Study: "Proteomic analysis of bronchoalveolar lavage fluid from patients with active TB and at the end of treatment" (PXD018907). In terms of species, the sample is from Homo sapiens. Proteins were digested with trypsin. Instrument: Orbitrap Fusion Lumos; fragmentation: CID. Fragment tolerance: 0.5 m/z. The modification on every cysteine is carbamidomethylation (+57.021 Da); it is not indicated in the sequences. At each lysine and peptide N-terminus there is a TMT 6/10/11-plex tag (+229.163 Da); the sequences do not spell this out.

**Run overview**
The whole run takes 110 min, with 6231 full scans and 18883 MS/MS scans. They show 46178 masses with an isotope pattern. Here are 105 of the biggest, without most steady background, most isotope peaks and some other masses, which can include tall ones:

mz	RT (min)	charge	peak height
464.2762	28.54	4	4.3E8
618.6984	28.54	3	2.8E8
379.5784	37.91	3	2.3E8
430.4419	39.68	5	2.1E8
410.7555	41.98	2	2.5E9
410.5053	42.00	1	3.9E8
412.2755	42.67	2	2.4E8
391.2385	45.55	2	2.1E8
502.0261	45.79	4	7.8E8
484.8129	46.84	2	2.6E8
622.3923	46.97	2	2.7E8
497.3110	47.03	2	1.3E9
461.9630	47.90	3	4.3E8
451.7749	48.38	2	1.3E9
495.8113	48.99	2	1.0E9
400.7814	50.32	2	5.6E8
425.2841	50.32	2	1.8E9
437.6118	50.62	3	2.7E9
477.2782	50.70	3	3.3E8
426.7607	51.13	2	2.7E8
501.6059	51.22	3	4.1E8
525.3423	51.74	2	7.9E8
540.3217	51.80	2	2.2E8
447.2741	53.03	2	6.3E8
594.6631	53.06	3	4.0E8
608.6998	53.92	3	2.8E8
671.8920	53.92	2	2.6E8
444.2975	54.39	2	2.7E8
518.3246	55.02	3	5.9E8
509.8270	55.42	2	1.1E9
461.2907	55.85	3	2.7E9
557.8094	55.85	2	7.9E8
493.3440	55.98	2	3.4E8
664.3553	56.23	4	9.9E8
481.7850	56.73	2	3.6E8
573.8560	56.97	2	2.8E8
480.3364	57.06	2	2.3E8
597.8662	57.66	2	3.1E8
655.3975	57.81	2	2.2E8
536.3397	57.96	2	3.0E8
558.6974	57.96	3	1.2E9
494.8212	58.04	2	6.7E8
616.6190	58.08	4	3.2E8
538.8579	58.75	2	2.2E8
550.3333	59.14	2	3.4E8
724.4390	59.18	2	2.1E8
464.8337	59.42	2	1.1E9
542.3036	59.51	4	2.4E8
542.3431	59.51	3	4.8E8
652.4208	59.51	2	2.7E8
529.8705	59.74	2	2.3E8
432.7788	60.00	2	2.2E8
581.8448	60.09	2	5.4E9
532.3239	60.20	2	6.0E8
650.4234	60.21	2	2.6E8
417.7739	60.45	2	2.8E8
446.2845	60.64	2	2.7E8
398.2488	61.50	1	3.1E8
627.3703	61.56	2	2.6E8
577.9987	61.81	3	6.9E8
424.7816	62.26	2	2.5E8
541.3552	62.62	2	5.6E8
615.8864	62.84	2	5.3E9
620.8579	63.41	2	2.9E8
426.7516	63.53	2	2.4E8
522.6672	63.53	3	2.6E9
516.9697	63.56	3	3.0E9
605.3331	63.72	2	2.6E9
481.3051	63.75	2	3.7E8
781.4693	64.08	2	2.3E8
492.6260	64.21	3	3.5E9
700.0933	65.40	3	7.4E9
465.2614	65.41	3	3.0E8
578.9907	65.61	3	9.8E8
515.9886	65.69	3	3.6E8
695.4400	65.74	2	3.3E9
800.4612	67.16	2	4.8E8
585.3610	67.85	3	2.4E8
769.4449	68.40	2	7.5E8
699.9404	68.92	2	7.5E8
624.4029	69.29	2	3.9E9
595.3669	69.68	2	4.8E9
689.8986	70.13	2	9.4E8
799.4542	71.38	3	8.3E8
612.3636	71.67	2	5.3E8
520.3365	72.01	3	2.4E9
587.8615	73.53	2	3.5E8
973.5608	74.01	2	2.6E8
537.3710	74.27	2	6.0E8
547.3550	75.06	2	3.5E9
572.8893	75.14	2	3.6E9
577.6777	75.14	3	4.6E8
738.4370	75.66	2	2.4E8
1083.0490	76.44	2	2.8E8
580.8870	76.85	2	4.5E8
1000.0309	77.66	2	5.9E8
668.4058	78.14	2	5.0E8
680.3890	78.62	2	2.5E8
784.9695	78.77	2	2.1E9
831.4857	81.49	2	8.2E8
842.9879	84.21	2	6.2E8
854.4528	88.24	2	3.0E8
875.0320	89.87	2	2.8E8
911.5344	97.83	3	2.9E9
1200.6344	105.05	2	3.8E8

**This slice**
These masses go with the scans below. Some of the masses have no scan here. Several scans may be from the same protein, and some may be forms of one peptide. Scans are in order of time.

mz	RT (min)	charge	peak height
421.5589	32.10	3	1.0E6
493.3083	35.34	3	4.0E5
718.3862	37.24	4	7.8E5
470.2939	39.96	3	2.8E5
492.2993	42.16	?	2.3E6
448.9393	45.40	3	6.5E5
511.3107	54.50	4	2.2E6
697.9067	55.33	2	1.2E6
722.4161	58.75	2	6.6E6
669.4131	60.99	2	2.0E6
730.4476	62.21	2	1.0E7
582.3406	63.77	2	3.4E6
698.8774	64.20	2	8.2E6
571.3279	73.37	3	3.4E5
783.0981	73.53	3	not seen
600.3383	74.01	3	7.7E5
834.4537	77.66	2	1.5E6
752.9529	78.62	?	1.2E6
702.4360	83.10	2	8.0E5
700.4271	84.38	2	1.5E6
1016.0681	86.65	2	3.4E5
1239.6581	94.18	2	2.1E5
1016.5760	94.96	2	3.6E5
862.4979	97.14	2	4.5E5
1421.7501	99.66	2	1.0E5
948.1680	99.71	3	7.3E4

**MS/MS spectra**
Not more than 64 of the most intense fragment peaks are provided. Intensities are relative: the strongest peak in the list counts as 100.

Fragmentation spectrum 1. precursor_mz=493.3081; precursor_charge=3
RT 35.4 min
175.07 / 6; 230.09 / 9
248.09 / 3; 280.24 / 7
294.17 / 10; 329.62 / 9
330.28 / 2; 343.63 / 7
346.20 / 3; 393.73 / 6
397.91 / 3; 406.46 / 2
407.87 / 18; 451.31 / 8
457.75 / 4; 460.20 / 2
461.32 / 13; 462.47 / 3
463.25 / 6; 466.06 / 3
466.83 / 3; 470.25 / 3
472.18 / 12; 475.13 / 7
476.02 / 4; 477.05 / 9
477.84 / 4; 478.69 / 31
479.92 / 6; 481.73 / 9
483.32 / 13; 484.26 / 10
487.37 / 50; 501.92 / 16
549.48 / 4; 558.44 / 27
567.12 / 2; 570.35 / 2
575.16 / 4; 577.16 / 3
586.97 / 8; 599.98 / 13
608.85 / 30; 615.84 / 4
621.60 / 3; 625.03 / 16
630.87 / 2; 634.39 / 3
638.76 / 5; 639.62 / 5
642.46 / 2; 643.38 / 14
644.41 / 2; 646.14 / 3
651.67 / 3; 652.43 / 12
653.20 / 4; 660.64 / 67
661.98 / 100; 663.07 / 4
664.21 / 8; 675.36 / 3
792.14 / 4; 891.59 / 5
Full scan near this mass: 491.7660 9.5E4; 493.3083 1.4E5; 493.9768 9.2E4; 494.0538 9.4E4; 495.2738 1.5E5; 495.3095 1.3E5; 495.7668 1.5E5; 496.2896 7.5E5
Marked peaks: y1 +R at 175.07 | y6 at 664.21 | y8 +VQ at 891.59 | b1++ +K at 294.17 | b3++ +VQ at 407.87 | b4++ +S at 451.31 | b5++ +T at 501.92 | b6++ +I at 558.44 | b7++ +T at 608.85 | b8++ +S at 652.43 | b7-H2O++ at 599.98 | b8-H2O++ at 643.38 | parent-H2O+++ at 487.37
Best candidate: KVQSTITSR, 99%

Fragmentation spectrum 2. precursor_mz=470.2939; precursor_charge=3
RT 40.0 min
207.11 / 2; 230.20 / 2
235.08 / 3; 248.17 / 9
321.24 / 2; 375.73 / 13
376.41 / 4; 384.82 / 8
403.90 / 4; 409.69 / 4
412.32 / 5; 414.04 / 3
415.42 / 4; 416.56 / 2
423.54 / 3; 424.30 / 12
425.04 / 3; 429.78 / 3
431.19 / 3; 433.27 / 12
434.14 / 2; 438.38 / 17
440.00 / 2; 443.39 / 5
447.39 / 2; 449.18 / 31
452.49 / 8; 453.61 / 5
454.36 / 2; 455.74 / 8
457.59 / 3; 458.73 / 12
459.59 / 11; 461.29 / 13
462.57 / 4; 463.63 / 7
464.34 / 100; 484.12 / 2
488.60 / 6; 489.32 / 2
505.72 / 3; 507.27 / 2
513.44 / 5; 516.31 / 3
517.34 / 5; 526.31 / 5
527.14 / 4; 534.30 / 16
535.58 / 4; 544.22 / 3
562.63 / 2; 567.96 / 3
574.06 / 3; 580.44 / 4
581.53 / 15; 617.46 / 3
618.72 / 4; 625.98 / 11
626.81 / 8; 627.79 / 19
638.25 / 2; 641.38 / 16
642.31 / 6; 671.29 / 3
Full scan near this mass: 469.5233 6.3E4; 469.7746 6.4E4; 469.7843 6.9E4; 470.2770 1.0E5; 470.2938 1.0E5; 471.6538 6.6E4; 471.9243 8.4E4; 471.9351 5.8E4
Marked peaks: y2 +GK at 433.27 | y3 +T at 534.30 | y4 +H at 671.29 | y5++ +P at 384.82 | y6++ +Q at 449.18 | b3 +ALV at 513.44 | b4 +Q at 641.38 | b6++ +PH at 438.38 | y5-H2O++ at 375.73 | parent-H2O+++ at 464.34 | y2 isotope at 434.14 | b4 isotope at 642.31
Best candidate: ALVQPHTGK, 99%

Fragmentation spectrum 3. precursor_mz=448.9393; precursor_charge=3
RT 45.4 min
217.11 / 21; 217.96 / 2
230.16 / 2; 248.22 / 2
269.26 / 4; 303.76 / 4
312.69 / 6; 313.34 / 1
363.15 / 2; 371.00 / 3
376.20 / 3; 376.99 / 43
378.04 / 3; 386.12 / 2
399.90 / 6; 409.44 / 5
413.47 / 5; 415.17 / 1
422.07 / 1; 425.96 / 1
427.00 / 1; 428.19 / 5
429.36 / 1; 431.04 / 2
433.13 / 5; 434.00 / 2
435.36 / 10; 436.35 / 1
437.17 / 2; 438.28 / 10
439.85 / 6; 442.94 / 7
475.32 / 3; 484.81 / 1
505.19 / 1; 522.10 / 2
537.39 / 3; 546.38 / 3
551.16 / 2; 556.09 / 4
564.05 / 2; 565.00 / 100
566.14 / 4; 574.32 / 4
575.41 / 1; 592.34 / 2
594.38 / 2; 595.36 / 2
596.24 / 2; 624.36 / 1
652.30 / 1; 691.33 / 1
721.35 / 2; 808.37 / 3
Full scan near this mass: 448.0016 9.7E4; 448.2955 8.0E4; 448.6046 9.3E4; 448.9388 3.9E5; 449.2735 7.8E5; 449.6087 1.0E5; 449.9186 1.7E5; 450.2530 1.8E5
Marked peaks: y2 +PT at 217.11 | y3 +K at 574.32 | y4 +F at 721.35 | y5 +S at 808.37 | b2 +AH at 438.28 | b3 +V at 537.39 | b3++ at 269.26 | b4++ +S at 312.69 | b6++ +FK at 565.00 | b6+++ at 376.99 | y3 isotope at 575.41
Best candidate: AHVSFKPT, 98%

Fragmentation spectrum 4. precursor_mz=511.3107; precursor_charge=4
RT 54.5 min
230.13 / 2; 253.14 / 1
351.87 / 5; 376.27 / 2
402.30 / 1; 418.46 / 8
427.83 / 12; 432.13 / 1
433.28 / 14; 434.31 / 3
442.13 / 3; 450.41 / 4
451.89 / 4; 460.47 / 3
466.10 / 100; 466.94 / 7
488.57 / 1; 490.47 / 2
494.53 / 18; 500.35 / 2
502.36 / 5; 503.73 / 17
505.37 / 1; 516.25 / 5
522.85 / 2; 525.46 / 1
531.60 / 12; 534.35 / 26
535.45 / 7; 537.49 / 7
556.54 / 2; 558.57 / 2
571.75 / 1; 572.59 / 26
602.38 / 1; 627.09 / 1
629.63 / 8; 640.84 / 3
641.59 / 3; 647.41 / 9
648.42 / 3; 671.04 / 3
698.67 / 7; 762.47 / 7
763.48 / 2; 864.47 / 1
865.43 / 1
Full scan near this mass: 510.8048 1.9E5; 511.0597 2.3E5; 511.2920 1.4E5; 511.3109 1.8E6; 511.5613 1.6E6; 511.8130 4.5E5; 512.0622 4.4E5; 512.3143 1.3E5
Marked peaks: y1 +K at 376.27 | y2 +G at 433.28 | y3 +T at 534.35 | y4 +I at 647.41 | y5 +D at 762.47 | y6++ +H at 450.41 | y10++ at 671.04 | b2++ +KD at 351.87 | b4++ +TV at 451.89 | b6++ +QI at 572.59 | b7++ +H at 640.84 | b7+++ at 427.83 | b8++ +D at 698.67 | b8+++ at 466.10 | b9+++ +I at 503.73 | y2 isotope at 434.31 | y3 isotope at 535.45 | y4 isotope at 648.42 | y5 isotope at 763.48
Best candidate: KDTVQIHDITGK, 99%

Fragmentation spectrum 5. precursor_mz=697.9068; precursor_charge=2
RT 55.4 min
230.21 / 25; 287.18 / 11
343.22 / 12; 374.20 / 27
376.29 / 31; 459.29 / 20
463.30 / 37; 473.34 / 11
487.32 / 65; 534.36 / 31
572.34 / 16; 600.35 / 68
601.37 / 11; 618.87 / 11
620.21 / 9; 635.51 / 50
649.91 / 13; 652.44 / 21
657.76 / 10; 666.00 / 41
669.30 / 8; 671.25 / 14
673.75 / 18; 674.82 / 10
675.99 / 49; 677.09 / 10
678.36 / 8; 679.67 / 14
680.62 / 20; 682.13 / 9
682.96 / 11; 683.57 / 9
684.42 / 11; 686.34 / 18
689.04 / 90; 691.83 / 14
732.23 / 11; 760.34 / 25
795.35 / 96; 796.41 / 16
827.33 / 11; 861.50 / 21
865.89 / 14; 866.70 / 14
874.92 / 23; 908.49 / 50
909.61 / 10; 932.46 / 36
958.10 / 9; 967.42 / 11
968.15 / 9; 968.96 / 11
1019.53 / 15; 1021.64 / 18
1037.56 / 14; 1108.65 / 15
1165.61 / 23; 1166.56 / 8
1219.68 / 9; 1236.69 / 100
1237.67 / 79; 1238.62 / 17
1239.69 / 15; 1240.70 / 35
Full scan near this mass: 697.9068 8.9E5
Marked peaks: y1 +K at 376.29 | y2 +S at 463.30 | y3 +A at 534.36 | y4 +T at 635.51 | y5 +C at 795.35 | y6 +I at 908.49 | y7 +L at 1021.64 | y8 +S at 1108.65 | b1 +G at 287.18 | b2 +S at 374.20 | b3 +L at 487.32 | b4 +I at 600.35 | b5 +C at 760.34 | b6 +T at 861.50 | b7 +A at 932.46 | b8 +S at 1019.53 | a3 at 459.29 | parent-H2O++ at 689.04 | b4 isotope at 601.37 | y5 isotope at 796.41 | y6 isotope at 909.61
Best candidate: GSLICTASK, 99%

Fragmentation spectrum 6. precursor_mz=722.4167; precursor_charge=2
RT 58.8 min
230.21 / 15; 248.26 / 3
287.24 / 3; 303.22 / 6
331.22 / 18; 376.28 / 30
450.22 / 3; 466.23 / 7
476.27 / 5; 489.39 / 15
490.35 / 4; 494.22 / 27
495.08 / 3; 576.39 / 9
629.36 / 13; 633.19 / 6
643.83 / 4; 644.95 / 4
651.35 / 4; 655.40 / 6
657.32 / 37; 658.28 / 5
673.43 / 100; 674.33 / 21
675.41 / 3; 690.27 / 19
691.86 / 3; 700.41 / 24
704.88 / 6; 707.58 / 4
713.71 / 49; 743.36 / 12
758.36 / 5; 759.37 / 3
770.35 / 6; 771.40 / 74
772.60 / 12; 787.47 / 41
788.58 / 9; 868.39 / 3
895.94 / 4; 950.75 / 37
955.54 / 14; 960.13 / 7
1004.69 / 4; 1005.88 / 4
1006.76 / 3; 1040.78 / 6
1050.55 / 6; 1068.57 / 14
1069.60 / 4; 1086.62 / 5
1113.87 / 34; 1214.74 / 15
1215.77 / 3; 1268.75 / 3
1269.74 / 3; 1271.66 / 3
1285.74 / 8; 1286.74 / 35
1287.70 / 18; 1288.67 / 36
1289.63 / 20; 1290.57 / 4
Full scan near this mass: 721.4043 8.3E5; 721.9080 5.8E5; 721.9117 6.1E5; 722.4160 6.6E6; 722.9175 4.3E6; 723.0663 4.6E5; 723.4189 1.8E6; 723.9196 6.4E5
Marked peaks: y1 +K at 376.28 | y2 +L at 489.39 | y3 +S at 576.39 | y4 +P at 673.43 | y5 +N at 787.47 | y6 +Y at 950.75 | y7 +Y at 1113.87 | b1 +T at 331.22 | b2 +Y at 494.22 | b3 +Y at 657.32 | b4 +N at 771.40 | b5 +P at 868.39 | b6 +S at 955.54 | b7 +L at 1068.57 | y4-H2O at 655.40 | b2-H2O at 476.27 | b7-H2O at 1050.55 | a1 at 303.22 | a2 at 466.23 | a3 at 629.36 | a4 at 743.36 | parent-H2O++ at 713.71 | y2 isotope at 490.35 | b2 isotope at 495.08 | b3 isotope at 658.28 | y4 isotope at 674.33 | y5 isotope at 788.58 | b7 isotope at 1069.60
Best candidate: TYYNPSLK, 99%

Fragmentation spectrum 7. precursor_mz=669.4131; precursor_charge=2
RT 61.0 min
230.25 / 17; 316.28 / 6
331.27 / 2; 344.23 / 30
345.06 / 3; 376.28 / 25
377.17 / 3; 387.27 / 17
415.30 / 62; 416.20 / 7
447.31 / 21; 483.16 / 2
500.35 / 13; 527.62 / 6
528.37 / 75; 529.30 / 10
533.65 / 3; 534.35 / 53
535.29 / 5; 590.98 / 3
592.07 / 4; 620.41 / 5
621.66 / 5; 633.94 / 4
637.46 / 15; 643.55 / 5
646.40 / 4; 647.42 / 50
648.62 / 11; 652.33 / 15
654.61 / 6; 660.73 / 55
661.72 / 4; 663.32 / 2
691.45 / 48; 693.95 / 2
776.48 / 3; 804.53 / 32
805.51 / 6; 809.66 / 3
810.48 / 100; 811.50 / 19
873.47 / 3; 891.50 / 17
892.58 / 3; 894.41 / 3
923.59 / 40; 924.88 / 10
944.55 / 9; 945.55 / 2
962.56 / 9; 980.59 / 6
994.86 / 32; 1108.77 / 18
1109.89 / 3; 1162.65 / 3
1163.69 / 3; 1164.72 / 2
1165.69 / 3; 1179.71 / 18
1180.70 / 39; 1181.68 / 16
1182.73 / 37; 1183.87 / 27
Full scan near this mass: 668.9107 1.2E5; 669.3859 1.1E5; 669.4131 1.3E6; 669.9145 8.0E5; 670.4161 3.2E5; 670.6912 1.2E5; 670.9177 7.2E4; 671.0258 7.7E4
Marked peaks: y1 +K at 376.28 | y2 +A at 447.31 | y3 +S at 534.35 | y4 +L at 647.42 | y5 +Y at 810.48 | y6 +I at 923.59 | b1 +N at 344.23 | b2 +A at 415.30 | b3 +I at 528.37 | b4 +Y at 691.45 | b5 +L at 804.53 | b6 +S at 891.50 | b7 +A at 962.56 | b6-H2O at 873.47 | b7-H2O at 944.55 | a1 at 316.28 | a2 at 387.27 | a3 at 500.35 | a5 at 776.48 | parent-H2O++ at 660.73 | y1 isotope at 377.17 | b2 isotope at 416.20 | b3 isotope at 529.30 | y3 isotope at 535.29 | y4 isotope at 648.62 | b5 isotope at 805.51 | y5 isotope at 811.50 | b6 isotope at 892.58
Best candidate: NAIYLSAK, 99%

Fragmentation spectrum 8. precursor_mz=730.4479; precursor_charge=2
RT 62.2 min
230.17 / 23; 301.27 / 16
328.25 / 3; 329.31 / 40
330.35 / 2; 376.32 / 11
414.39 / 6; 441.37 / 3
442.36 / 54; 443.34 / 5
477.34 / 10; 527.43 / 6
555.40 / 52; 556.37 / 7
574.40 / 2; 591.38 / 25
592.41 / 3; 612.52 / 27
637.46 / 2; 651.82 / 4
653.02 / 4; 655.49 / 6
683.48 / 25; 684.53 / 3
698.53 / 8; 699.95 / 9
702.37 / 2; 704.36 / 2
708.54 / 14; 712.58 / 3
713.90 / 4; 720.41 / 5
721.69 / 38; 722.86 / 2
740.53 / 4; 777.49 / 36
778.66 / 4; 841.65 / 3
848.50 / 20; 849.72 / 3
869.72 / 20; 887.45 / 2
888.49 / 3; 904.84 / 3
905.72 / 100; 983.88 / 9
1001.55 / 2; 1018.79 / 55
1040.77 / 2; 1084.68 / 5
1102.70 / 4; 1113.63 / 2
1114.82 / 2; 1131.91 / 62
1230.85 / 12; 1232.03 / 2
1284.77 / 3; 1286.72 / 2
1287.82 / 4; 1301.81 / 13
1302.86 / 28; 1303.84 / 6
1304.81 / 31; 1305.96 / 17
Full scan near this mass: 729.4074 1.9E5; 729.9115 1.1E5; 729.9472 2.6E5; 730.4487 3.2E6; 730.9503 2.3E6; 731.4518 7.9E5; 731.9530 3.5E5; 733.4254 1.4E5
Marked peaks: y1 +K at 376.32 | y2 +T at 477.34 | y3 +N at 591.38 | y4 +E at 720.41 | y5 +G at 777.49 | y6 +A at 848.50 | y7 +G at 905.72 | y8 +L at 1018.79 | y9 +L at 1131.91 | b1 +V at 329.31 | b2 +L at 442.36 | b3 +L at 555.40 | b4 +G at 612.52 | b5 +A at 683.48 | b6 +G at 740.53 | b7 +E at 869.72 | b9 +NT at 1084.68 | y3-NH3 at 574.40 | y4-H2O at 702.37 | y7-H2O at 887.45 | y7-NH3 at 888.49 | y9-H2O at 1113.63 | a1 at 301.27 | a2 at 414.39 | a3 at 527.43 | a5 at 655.49 | a6 at 712.58 | a7 at 841.65 | parent-H2O++ at 721.69 | b2 isotope at 443.34 | b3 isotope at 556.37 | y3 isotope at 592.41 | b5 isotope at 684.53 | y5 isotope at 778.66
Best candidate: VLLGAGENTK, 99%

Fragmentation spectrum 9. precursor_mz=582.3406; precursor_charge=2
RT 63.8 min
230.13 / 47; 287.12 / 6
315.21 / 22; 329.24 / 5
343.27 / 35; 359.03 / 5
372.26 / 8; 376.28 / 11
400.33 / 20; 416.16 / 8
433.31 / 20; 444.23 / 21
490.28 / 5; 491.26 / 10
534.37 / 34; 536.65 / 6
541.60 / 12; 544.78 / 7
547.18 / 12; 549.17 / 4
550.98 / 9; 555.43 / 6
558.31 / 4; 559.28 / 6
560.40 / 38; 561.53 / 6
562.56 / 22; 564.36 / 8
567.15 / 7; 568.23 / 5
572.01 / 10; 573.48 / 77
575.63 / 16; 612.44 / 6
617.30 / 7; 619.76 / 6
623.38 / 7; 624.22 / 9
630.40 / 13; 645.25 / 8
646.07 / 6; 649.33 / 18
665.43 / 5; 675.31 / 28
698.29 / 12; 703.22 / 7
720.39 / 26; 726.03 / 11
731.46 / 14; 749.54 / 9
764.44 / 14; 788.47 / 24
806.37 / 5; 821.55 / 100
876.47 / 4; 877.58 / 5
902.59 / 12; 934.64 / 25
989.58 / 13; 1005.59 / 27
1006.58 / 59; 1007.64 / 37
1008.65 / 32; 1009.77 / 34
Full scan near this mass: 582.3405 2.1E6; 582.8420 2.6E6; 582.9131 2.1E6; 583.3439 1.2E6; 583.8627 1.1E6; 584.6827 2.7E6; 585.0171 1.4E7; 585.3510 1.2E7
Marked peaks: y3 +NSR at 376.28 | y5 +QI at 617.30 | y6 +F at 764.44 | y7 +I at 877.58 | b1 +G at 287.12 | b2 +I at 400.33 | b3 +F at 547.18 | b4 +Q at 675.31 | b5 +I at 788.47 | b6 +N at 902.59 | b7 +S at 989.58 | y3-NH3 at 359.03 | a2 at 372.26 | parent-H2O++ at 573.48
Best candidate: GIFQINSR, 99%

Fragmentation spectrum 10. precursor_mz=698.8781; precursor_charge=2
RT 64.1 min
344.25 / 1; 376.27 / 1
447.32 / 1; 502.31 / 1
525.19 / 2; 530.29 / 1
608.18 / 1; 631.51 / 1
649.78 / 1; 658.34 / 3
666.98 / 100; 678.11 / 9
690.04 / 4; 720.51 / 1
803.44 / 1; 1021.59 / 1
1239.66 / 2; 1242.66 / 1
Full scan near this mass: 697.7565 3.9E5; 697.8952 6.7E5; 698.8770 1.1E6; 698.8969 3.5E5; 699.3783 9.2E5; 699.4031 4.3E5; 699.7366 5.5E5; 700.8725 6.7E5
Marked peaks: y1 +K at 376.27 | y2 +A at 447.32 | b1 +N at 344.25 | b2 +W at 530.29 | b6 at 1021.59 | a2 at 502.31 | parent-H2O++ at 690.04
Best candidate: NWM(+15.99)CLAK, 90%

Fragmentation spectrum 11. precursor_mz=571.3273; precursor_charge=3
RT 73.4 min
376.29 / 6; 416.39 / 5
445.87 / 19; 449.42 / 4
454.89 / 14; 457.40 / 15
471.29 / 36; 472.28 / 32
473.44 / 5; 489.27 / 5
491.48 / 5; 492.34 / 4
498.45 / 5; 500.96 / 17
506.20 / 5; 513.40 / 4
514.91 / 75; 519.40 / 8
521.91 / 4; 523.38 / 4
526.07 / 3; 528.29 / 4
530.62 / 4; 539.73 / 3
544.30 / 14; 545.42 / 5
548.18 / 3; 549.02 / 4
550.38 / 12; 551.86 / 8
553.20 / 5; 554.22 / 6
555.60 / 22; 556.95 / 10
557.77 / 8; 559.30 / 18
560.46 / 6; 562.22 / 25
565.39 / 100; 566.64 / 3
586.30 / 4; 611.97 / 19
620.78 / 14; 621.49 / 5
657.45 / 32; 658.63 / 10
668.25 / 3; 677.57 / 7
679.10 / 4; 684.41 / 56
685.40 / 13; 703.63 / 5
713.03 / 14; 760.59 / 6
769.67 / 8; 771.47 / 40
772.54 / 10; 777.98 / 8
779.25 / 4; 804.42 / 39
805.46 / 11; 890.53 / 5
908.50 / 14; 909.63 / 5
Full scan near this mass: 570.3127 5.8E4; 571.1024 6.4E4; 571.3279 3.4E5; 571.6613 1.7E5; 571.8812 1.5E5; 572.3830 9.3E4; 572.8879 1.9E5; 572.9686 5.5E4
Marked peaks: y4 at 472.28 | y6 +PD at 684.41 | y7 +S at 771.47 | y8 +H at 908.50 | y8++ at 454.89 | y9++ +F at 528.29 | b2 +VS at 416.39 | b3 +Q at 544.30 | b4 +I at 657.45 | b5 +F at 804.42 | b6++ +H at 471.29 | b7++ +S at 514.91 | b9++ +PD at 620.78 | b11++ +LA at 713.03 | b12++ +I at 769.67 | y8-H2O++ at 445.87 | b9-H2O++ at 611.97 | parent-H2O+++ at 565.39 | y4 isotope at 473.44 | b3 isotope at 545.42 | b4 isotope at 658.63 | y6 isotope at 685.40 | y7 isotope at 772.54 | b5 isotope at 805.46 | y8 isotope at 909.63
Best candidate: VSQIFHSPDLAIR, 99%

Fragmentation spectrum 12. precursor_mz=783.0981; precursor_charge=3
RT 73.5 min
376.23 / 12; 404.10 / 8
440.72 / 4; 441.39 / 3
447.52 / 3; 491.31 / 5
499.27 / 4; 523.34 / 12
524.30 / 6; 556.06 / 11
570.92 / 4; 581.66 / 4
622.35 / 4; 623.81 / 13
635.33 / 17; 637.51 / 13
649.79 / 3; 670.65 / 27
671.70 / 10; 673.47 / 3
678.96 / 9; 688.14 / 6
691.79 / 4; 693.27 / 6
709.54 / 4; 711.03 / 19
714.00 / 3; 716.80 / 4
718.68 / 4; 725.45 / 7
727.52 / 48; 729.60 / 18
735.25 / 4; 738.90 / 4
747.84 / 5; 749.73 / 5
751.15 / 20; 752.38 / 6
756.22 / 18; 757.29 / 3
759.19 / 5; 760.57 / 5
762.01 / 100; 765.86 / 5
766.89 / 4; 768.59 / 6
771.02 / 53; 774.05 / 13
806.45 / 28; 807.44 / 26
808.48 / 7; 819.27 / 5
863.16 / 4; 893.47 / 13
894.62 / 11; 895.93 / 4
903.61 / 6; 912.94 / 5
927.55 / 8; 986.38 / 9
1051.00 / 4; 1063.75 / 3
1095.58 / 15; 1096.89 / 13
Marked peaks: y1 +K at 376.23 | y3 +VF at 622.35 | y4 +S at 709.54 | y5 +P at 806.45 | y6 +S at 893.47 | b5++ at 440.72 | b8++ +MEQ(+0.98) at 635.33 | b9++ +A at 670.65 | b10++ +L at 727.52 | b11++ +S at 771.02 | b15++ at 986.38 | b11-H2O++ at 762.01 | y2 or b2 at 523.34
Best candidate: HRLEDMEQ(+0.98)ALSPSVFK via the M+1 peak, 80% or HRLEDMEQALSPSVFK via the M+2 peak, 5%
The extra dalton could be deamidation or an isotope peak.

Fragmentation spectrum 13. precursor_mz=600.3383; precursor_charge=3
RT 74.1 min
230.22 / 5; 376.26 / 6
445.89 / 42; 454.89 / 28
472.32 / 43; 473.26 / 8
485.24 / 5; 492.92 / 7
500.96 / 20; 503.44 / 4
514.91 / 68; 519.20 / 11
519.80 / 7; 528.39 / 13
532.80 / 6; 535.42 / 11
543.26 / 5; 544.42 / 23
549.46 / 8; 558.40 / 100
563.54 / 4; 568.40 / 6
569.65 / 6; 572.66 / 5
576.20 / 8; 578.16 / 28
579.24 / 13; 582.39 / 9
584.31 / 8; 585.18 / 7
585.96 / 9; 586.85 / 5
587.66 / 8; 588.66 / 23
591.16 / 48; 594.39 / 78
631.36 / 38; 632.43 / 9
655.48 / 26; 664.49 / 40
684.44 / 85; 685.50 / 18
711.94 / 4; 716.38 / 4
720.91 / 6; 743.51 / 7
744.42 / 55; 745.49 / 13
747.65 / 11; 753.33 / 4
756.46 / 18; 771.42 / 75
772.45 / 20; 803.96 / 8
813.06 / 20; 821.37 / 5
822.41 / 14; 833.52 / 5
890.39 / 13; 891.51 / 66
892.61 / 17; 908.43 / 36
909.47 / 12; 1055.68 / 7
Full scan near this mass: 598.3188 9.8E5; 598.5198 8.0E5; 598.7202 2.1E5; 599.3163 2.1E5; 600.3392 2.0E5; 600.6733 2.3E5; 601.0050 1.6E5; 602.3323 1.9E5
Against scan 11, the neutral mass is about 87.03 Da heavier. Shared peaks include scan 11's y4, y6, y7, y8, y8++ and y9++. Moved by the same mass, divided by the ion's charge: that scan's b2 to 503.44 (b3 here), b3 to 631.36 (b4 here), b4 to 744.42 (b5 here), b5 to 891.51 (b6 here), b6++ to 514.91 (b7++ here).
Marked peaks: y4 at 472.32 | y6 +PD at 684.44 | y7 +S at 771.42 | y8 +H at 908.43 | y8++ at 454.89 | y9 +F at 1055.68 | y9++ at 528.39 | b3 +SVS at 503.44 | b4 +Q at 631.36 | b5 +I at 744.42 | b6 +F at 891.51 | b7++ +H at 514.91 | b8++ +S at 558.40 | b10++ +PD at 664.49 | b11++ +L at 720.91 | b12++ +A at 756.46 | b13++ +I at 813.06 | b3-H2O at 485.24 | b8-H2O++ at 549.46 | b10-H2O++ at 655.48 | b11-H2O++ at 711.94 | b13-H2O++ at 803.96 | parent-H2O+++ at 594.39 | y4 isotope at 473.26 | b4 isotope at 632.43 | y6 isotope at 685.50 | b5 isotope at 745.49 | y7 isotope at 772.45 | b6 isotope at 892.61 | y8 isotope at 909.47
Best candidate: SVSQIFHSPDLAIR, 99%

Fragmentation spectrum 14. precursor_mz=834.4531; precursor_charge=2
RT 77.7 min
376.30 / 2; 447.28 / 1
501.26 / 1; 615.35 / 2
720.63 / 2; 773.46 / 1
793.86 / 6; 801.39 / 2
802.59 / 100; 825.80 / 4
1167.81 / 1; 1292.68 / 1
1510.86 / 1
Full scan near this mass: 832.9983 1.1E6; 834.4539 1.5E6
Relative to scan 10, the neutral mass is about 271.15 Da heavier. The peaks in common include that scan's y1 and y2. Moved by the same mass: scan 10's b1 to 615.35 (b4 here), b2 to 801.39 (b5 here), b6 to 1292.68 (b9 here).
Marked peaks: y1 +K at 376.30 | y2 +A at 447.28 | b3 +SLA at 501.26 | b4 +N at 615.35 | b5 +W at 801.39 | b9 at 1292.68
Best candidate: SLANWM(+15.99)CLAK, 90%

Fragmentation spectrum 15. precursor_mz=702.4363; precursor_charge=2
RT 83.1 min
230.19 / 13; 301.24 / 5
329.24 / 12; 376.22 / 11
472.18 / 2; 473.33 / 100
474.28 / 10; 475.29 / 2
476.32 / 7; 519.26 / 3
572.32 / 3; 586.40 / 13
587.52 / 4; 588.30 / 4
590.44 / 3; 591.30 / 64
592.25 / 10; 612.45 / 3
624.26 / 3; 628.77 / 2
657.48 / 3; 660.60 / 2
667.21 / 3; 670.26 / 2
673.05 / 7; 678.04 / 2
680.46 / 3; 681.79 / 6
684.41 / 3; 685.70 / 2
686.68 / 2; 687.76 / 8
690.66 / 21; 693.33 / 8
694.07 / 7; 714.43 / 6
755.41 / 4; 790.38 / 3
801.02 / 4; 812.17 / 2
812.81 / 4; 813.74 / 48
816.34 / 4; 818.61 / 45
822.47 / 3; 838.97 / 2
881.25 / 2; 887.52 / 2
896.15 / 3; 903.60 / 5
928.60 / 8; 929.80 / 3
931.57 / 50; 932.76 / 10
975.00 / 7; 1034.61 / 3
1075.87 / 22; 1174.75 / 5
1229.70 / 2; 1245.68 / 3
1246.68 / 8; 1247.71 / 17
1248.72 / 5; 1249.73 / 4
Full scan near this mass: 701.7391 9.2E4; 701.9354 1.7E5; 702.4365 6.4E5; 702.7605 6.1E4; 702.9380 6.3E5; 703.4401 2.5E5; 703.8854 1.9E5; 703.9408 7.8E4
Marked peaks: y1 +K at 376.22 | y2 +P at 473.33 | y3 +I at 586.40 | y4 +Q at 714.43 | y5 +V at 813.74 | y6 +D at 928.60 | b1 +V at 329.24 | b2 +F at 476.32 | b3 +D at 591.30 | b5 +VQ at 818.61 | b6 +I at 931.57 | a1 at 301.24 | a6 at 903.60 | parent-H2O++ at 693.33 | y2 isotope at 474.28 | y3 isotope at 587.52 | b3 isotope at 592.25 | b6 isotope at 932.76
Best candidate: VFDVQIPK, 99%

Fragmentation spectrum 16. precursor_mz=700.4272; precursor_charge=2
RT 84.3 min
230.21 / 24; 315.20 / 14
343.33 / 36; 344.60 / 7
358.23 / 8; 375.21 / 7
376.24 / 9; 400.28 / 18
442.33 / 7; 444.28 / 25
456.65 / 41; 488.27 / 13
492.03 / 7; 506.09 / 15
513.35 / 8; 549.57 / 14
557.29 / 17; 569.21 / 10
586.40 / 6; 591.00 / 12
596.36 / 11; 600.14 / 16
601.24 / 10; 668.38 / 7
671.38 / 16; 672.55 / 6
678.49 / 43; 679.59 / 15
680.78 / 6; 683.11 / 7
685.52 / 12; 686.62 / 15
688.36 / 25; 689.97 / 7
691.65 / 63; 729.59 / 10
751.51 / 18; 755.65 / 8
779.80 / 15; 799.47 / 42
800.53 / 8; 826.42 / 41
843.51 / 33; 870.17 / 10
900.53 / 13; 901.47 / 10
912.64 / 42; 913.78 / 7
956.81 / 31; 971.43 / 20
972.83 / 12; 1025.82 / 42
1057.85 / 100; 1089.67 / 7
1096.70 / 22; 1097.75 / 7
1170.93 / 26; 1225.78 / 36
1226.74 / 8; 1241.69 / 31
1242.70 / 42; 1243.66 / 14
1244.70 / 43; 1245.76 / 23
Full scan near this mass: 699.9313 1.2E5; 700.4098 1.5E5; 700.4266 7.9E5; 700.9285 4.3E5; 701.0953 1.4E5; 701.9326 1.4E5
Marked peaks: y3 +AER at 375.21 | y4 +L at 488.27 | y6 +QL at 729.59 | y7 +N at 843.51 | y8 +I at 956.81 | y9 +T at 1057.85 | b1 +L at 343.33 | b2 +T at 444.28 | b3 +I at 557.29 | b4 +N at 671.38 | b5 +Q at 799.47 | b6 +L at 912.64 | b7 +L at 1025.82 | b8 +A at 1096.70 | b9 +E at 1225.78 | y3-NH3 at 358.23 | a1 at 315.20 | parent-H2O++ at 691.65 | b4 isotope at 672.55 | b5 isotope at 800.53 | b6 isotope at 913.78 | b8 isotope at 1097.75 | b9 isotope at 1226.74
Best candidate: LTINQLLAER, 99%

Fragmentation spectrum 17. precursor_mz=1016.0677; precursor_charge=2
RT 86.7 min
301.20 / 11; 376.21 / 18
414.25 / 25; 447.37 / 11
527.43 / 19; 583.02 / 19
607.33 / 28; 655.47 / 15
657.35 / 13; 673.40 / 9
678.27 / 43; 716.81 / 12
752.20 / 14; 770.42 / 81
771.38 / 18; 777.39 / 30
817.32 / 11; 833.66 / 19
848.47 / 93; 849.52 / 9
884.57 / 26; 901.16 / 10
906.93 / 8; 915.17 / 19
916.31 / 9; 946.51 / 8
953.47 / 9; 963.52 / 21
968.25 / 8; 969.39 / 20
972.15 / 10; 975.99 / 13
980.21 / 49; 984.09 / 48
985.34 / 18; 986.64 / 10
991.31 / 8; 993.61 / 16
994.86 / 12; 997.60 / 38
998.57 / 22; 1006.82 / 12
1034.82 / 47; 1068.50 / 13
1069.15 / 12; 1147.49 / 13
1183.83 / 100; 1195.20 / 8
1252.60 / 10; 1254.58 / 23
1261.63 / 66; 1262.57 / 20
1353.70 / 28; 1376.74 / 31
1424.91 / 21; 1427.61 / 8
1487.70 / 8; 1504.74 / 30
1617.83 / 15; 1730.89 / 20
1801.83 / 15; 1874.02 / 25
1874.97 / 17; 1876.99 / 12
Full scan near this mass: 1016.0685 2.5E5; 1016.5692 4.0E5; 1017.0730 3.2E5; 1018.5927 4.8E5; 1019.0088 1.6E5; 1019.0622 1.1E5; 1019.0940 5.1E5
Marked peaks: y1 +K at 376.21 | y2 +A at 447.37 | y3 +C at 607.33 | y4 +A at 678.27 | y5 +V at 777.39 | y6 +A at 848.47 | y7 +D at 963.52 | y9 +IA at 1147.49 | y10 +N at 1261.63 | y11 +D at 1376.74 | y12 +Q at 1504.74 | y13 +L at 1617.83 | y14 +L at 1730.89 | b1 +A at 301.20 | b2 +L at 414.25 | b3 +L at 527.43 | b4 +Q at 655.47 | b5 +D at 770.42 | b6 +N at 884.57 | b7 +I at 997.60 | b8 +A at 1068.50 | b9 +D at 1183.83 | b10 +A at 1254.58 | b11 +V at 1353.70 | b12 +A at 1424.91 | y7-NH3 at 946.51 | y12-NH3 at 1487.70 | b5 isotope at 771.38 | y6 isotope at 849.52 | b7 isotope at 998.57 | y10 isotope at 1262.57
Best candidate: ALLQDNIADAVACAK, 99%

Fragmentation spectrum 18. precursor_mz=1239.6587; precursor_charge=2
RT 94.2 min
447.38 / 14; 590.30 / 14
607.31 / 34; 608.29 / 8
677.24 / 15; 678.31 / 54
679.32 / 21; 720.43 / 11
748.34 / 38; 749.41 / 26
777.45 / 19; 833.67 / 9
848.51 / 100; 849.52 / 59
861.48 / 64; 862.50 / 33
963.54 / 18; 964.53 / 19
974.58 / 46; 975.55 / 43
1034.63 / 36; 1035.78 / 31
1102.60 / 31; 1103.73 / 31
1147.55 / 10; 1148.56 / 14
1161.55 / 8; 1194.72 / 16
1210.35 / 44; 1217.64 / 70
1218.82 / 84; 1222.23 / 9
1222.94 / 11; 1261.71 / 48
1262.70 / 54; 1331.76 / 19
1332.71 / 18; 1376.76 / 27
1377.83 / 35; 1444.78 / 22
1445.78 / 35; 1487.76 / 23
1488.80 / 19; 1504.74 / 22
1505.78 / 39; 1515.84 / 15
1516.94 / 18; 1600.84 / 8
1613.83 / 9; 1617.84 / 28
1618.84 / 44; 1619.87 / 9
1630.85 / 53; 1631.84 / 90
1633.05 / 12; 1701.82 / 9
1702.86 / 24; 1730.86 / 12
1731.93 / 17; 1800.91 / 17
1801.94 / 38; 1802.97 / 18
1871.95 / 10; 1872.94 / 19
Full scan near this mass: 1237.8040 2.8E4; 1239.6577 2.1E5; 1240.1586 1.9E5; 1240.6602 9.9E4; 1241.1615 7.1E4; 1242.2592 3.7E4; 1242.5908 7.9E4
Relative to scan 17, this peptide measures about 447.18 Da heavier. The peaks in common include that scan's y6, y7, y9, y10, y11, y12, y13 and y14. Moved by the same mass: that scan's b1 to 748.34 (b5 here), b2 to 861.48 (b6 here), b3 to 974.58 (b7 here), b4 to 1102.60 (b8 here), b5 to 1217.64 (b9 here).
Marked peaks: y2 +AK at 447.38 | y3 +C at 607.31 | y4 +A at 678.31 | y5 +V at 777.45 | y6 +A at 848.51 | y7 +D at 963.54 | y8 +A at 1034.63 | y9 +I at 1147.55 | y10 +N at 1261.71 | y11 +D at 1376.76 | y12 +Q at 1504.74 | y13 +L at 1617.84 | y14 +L at 1730.86 | y15 +A at 1801.94 | b3 +LSC at 590.30 | b4 +S at 677.24 | b5 +A at 748.34 | b6 +L at 861.48 | b7 +L at 974.58 | b8 +Q at 1102.60 | b9 +D at 1217.64 | b10 +N at 1331.76 | b11 +I at 1444.78 | b12 +A at 1515.84 | b13 +D at 1630.85 | b14 +A at 1701.82 | b15 +V at 1800.91 | b16 +A at 1871.95 | y12-NH3 at 1487.76 | y13-NH3 at 1600.84 | b13-NH3 at 1613.83 | a5 at 720.43 | y3 isotope at 608.29 | y4 isotope at 679.32 | y6 isotope at 849.52 | b6 isotope at 862.50 | b10 isotope at 1332.71 | y12-NH3 isotope at 1488.80 | y15 isotope at 1802.97
Best candidate: LSCSALLQDNIADAVACAK, 99%

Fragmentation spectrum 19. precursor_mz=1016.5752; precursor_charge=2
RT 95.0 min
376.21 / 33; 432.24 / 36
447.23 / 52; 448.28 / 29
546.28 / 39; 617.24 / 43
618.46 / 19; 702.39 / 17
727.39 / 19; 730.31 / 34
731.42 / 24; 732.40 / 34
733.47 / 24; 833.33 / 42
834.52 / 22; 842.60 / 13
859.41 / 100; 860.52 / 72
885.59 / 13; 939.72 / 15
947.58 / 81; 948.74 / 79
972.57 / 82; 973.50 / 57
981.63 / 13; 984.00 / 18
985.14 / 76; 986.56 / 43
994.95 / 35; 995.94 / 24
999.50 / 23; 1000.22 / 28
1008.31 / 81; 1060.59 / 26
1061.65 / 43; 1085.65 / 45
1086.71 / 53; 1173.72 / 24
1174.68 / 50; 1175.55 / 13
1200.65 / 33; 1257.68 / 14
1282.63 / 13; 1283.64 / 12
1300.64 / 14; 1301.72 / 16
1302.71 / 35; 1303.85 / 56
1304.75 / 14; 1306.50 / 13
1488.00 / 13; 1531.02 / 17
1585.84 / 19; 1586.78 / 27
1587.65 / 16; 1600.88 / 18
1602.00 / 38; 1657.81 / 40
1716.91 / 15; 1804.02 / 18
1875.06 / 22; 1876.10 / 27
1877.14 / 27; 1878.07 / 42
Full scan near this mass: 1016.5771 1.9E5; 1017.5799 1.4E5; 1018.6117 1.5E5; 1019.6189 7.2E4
Marked peaks: y1 +K at 376.21 | y2 +A at 447.23 | y3 +V at 546.28 | y4 +W at 732.40 | y5 +T at 833.33 | y6 +N at 947.58 | y7 +I at 1060.59 | y8 +L at 1173.72 | y9 +E at 1302.71 | y12 +ANL at 1600.88 | b2 +SD at 432.24 | b4 +AN at 617.24 | b5 +L at 730.31 | b6 +E at 859.41 | b7 +L at 972.57 | b8 +I at 1085.65 | b10 +NT at 1300.64 | b12 +WV at 1585.84 | b10-H2O at 1282.63 | a5 at 702.39 | y5 isotope at 834.52 | b7 isotope at 973.50
Best candidate: SDANLELINTWVAK, 99%

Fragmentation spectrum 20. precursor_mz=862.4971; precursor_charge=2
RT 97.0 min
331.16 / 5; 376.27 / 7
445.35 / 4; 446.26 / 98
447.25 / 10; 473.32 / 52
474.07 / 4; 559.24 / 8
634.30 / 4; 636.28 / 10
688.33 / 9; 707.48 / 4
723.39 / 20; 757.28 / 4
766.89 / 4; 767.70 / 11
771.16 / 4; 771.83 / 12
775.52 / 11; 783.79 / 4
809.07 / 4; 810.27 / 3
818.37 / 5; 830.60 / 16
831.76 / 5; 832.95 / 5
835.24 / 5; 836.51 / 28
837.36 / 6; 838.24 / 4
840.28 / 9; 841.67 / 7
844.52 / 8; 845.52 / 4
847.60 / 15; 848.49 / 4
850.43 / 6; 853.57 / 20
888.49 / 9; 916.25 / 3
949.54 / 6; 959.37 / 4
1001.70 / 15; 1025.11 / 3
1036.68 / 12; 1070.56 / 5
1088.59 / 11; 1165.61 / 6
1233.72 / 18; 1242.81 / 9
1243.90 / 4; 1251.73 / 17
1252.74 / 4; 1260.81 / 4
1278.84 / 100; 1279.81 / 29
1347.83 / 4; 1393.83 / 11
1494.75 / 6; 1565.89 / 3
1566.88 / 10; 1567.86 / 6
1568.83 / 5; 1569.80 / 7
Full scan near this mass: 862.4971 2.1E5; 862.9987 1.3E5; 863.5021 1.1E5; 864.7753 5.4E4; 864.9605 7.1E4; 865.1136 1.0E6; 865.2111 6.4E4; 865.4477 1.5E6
Marked peaks: y1 +K at 376.27 | y2 +P at 473.32 | y3 +Y at 636.28 | y4 +S at 723.39 | y5 +L at 836.51 | y6 +I at 949.54 | y7 +S at 1036.68 | y8 +E at 1165.61 | y9 +L at 1278.84 | y10 +N(+0.98) at 1393.83 | b1 +T at 331.16 | b2 +N(+0.98) at 446.26 | b3 +L at 559.24 | b4 +E at 688.33 | b5 +S at 775.52 | b6 +I at 888.49 | b7 +L at 1001.70 | b8 +S at 1088.59 | b9 +Y at 1251.73 | y9-H2O at 1260.81 | b8-H2O at 1070.56 | b9-H2O at 1233.72 | parent-H2O++ at 853.57 | b2 isotope at 447.25 | y5 isotope at 837.36 | b9 isotope at 1252.74 | y9 isotope at 1279.81
Best candidate: TN(+0.98)LESILSYPK, 95%

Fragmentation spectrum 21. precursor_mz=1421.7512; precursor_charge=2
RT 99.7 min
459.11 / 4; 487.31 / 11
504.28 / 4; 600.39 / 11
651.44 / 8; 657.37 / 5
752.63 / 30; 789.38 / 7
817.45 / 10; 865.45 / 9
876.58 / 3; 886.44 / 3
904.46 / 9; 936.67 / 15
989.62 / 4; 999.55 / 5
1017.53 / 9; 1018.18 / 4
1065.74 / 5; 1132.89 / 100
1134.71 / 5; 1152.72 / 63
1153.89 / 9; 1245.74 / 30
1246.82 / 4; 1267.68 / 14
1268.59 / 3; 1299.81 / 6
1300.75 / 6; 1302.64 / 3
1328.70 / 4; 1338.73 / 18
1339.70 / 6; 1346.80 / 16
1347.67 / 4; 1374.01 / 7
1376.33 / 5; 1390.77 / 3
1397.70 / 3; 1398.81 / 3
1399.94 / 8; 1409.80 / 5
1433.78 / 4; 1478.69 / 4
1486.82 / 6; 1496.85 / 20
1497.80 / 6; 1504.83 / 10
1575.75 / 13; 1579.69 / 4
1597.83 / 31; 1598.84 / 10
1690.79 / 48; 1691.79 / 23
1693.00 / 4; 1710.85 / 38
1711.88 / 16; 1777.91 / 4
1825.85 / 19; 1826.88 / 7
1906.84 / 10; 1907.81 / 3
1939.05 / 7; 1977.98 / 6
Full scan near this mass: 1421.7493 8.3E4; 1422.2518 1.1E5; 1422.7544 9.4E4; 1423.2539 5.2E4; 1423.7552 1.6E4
Marked peaks: y2 +QK at 504.28 | y3 +F at 651.44 | y4 +T at 752.63 | y5 +I at 865.45 | y6 +A at 936.67 | y7 +E at 1065.74 | y8 +S at 1152.72 | y9 +D at 1267.68 | y10 +A at 1338.73 | y11 +A at 1409.80 | y12 +S at 1496.85 | y13 +T at 1597.83 | y14 +I at 1710.85 | y15 +D at 1825.85 | y16 +I at 1939.05 | b3 +GSL at 487.31 | b4 +L at 600.39 | b5 +G at 657.37 | b6 +C at 817.45 | b7 +S at 904.46 | b8 +I at 1017.53 | b9 +D at 1132.89 | b10 +I at 1245.74 | b11 +T at 1346.80 | b12 +S at 1433.78 | b13 +A at 1504.83 | b14 +A at 1575.75 | b15 +D at 1690.79 | b16 +S at 1777.91 | b17 +E at 1906.84 | b18 +A at 1977.98 | y8-H2O at 1134.71 | y12-H2O at 1478.69 | y13-H2O at 1579.69 | b7-H2O at 886.44 | b8-H2O at 999.55 | b11-H2O at 1328.70 | b13-H2O at 1486.82 | a6 at 789.38 | a7 at 876.58 | a8 at 989.62 | y8 isotope at 1153.89 | b10 isotope at 1246.82 | y9 isotope at 1268.59 | y10 isotope at 1339.70 | b11 isotope at 1347.67 | y12 isotope at 1497.80 | y13 isotope at 1598.84 | b15 isotope at 1691.79 | y14 isotope at 1711.88 | y15 isotope at 1826.88 | b17 isotope at 1907.81
Best candidate: GSLLGCSIDITSAADSEAITFQK, 99%

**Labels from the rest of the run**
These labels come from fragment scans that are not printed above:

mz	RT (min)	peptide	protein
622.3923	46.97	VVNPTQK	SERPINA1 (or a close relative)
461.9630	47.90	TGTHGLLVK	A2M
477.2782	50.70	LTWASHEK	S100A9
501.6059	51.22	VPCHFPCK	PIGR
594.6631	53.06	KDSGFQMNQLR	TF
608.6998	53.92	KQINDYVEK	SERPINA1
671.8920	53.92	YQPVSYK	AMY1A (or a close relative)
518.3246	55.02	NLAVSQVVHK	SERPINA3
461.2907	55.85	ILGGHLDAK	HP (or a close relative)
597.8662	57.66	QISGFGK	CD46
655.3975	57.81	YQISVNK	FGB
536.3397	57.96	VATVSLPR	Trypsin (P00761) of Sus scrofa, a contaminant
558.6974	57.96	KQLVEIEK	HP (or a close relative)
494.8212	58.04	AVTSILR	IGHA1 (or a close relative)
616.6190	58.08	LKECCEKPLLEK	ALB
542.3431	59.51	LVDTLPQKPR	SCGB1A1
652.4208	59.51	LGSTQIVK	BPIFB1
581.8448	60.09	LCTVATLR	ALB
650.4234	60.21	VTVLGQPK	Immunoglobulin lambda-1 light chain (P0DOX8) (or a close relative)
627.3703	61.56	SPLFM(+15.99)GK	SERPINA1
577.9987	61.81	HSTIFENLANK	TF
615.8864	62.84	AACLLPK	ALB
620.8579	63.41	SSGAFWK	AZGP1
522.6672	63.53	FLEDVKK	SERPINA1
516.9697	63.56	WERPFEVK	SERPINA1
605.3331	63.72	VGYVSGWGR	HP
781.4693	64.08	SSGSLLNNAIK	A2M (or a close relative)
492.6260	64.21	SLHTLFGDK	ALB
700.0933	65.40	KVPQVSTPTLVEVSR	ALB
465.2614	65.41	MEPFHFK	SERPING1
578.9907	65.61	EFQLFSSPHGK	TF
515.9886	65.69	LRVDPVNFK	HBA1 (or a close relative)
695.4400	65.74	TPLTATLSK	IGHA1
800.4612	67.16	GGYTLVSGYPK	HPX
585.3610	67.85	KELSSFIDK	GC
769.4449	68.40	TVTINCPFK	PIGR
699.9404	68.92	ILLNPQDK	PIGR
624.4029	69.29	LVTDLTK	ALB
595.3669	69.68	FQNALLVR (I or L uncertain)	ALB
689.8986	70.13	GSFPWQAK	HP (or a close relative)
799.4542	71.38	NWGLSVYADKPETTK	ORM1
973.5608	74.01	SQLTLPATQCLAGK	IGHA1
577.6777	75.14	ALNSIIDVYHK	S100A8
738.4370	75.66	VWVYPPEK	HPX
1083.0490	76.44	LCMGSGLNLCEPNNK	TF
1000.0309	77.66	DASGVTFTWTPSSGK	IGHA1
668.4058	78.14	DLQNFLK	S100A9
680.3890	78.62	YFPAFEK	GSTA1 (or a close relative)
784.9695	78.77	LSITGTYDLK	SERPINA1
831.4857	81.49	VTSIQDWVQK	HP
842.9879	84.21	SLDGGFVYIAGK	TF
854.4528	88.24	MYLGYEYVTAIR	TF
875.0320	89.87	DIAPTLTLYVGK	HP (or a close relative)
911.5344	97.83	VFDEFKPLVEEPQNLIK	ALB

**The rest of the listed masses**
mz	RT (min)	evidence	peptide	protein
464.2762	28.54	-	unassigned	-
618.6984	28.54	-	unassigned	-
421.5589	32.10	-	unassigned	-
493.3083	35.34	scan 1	KVQSTITSR	ITIH2
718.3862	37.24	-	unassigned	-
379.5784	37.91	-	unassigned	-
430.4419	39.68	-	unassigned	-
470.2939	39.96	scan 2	ALVQPHTGK	PGLS
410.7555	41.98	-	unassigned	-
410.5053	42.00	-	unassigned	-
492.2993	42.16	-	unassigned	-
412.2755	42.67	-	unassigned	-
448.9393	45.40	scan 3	AHVSFKPT	ITIH2
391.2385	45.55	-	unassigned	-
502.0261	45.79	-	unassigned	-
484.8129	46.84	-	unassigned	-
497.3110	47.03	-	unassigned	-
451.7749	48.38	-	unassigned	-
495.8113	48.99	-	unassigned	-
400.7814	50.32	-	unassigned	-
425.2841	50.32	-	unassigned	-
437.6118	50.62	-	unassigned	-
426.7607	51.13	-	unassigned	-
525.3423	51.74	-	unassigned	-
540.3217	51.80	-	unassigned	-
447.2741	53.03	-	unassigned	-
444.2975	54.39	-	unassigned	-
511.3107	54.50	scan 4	KDTVQIHDITGK	FGG
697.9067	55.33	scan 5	GSLICTASK	CORO1C
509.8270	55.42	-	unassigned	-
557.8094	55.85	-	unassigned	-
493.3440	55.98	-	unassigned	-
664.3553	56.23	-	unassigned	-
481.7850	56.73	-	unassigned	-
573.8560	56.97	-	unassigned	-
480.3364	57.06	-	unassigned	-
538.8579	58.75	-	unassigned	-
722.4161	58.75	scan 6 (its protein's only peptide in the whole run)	TYYNPSLK	IGHV4-28 (or a close relative) (rests on one peptide)
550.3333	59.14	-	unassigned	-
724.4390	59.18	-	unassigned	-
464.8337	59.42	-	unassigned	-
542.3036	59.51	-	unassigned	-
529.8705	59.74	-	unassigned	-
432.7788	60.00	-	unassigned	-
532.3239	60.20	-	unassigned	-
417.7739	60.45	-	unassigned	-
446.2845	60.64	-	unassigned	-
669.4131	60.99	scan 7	NAIYLSAK	SERPING1
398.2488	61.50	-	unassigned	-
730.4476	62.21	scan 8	VLLGAGENTK	SERPING1
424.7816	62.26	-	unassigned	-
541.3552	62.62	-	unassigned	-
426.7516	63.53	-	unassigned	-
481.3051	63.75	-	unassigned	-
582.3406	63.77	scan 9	GIFQINSR	LYZ (or a close relative)
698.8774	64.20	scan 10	NWM(+15.99)CLAK	LYZ
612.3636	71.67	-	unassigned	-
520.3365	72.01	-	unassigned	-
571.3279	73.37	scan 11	VSQIFHSPDLAIR	SERPING1
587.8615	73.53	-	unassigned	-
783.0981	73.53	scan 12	HRLEDMEQ(+0.98)ALSPSVFK via the M+1 peak (uncertain)	SERPING1
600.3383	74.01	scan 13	SVSQIFHSPDLAIR	SERPING1
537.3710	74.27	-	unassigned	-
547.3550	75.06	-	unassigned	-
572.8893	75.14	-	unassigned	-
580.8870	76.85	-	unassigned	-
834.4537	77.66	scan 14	SLANWM(+15.99)CLAK	LYZ
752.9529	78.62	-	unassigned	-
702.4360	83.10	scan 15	VFDVQIPK	ITIH2
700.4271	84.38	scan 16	LTINQLLAER	ITIH2
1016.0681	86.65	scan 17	ALLQDNIADAVACAK	LYZ
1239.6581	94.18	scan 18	LSCSALLQDNIADAVACAK	LYZ
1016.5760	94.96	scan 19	SDANLELINTWVAK	SERPING1
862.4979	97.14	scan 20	TN(+0.98)LESILSYPK	SERPING1
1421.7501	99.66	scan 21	GSLLGCSIDITSAADSEAITFQK	CAPN2
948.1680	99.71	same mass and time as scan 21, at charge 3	GSLLGCSIDITSAADSEAITFQK	CAPN2
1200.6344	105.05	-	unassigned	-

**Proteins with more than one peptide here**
- Scans 1, 3, 15 and 16: 4 peptides of Inter-alpha-trypsin inhibitor heavy chain H2 (ITIH2, P19823). These scans cover residues 76-84, 105-112, 247-254 and 587-596 of its 946 residues.
- Scans 7, 8, 11, 12, 13, 19 and 20: 7 peptides of Plasma protease C1 inhibitor (SERPING1, P05155). These scans cover residues 181-201, 220-233, 255-268, 291-298 and 365-380 of its 500 residues.
- Scans 9, 10, 14, 17 and 18: 5 peptides of Lysozyme C (LYZ, P61626). These scans cover residues 42-51, 73-80 and 97-115 of its 148 residues. 1 of the peptides could also come from a close relative.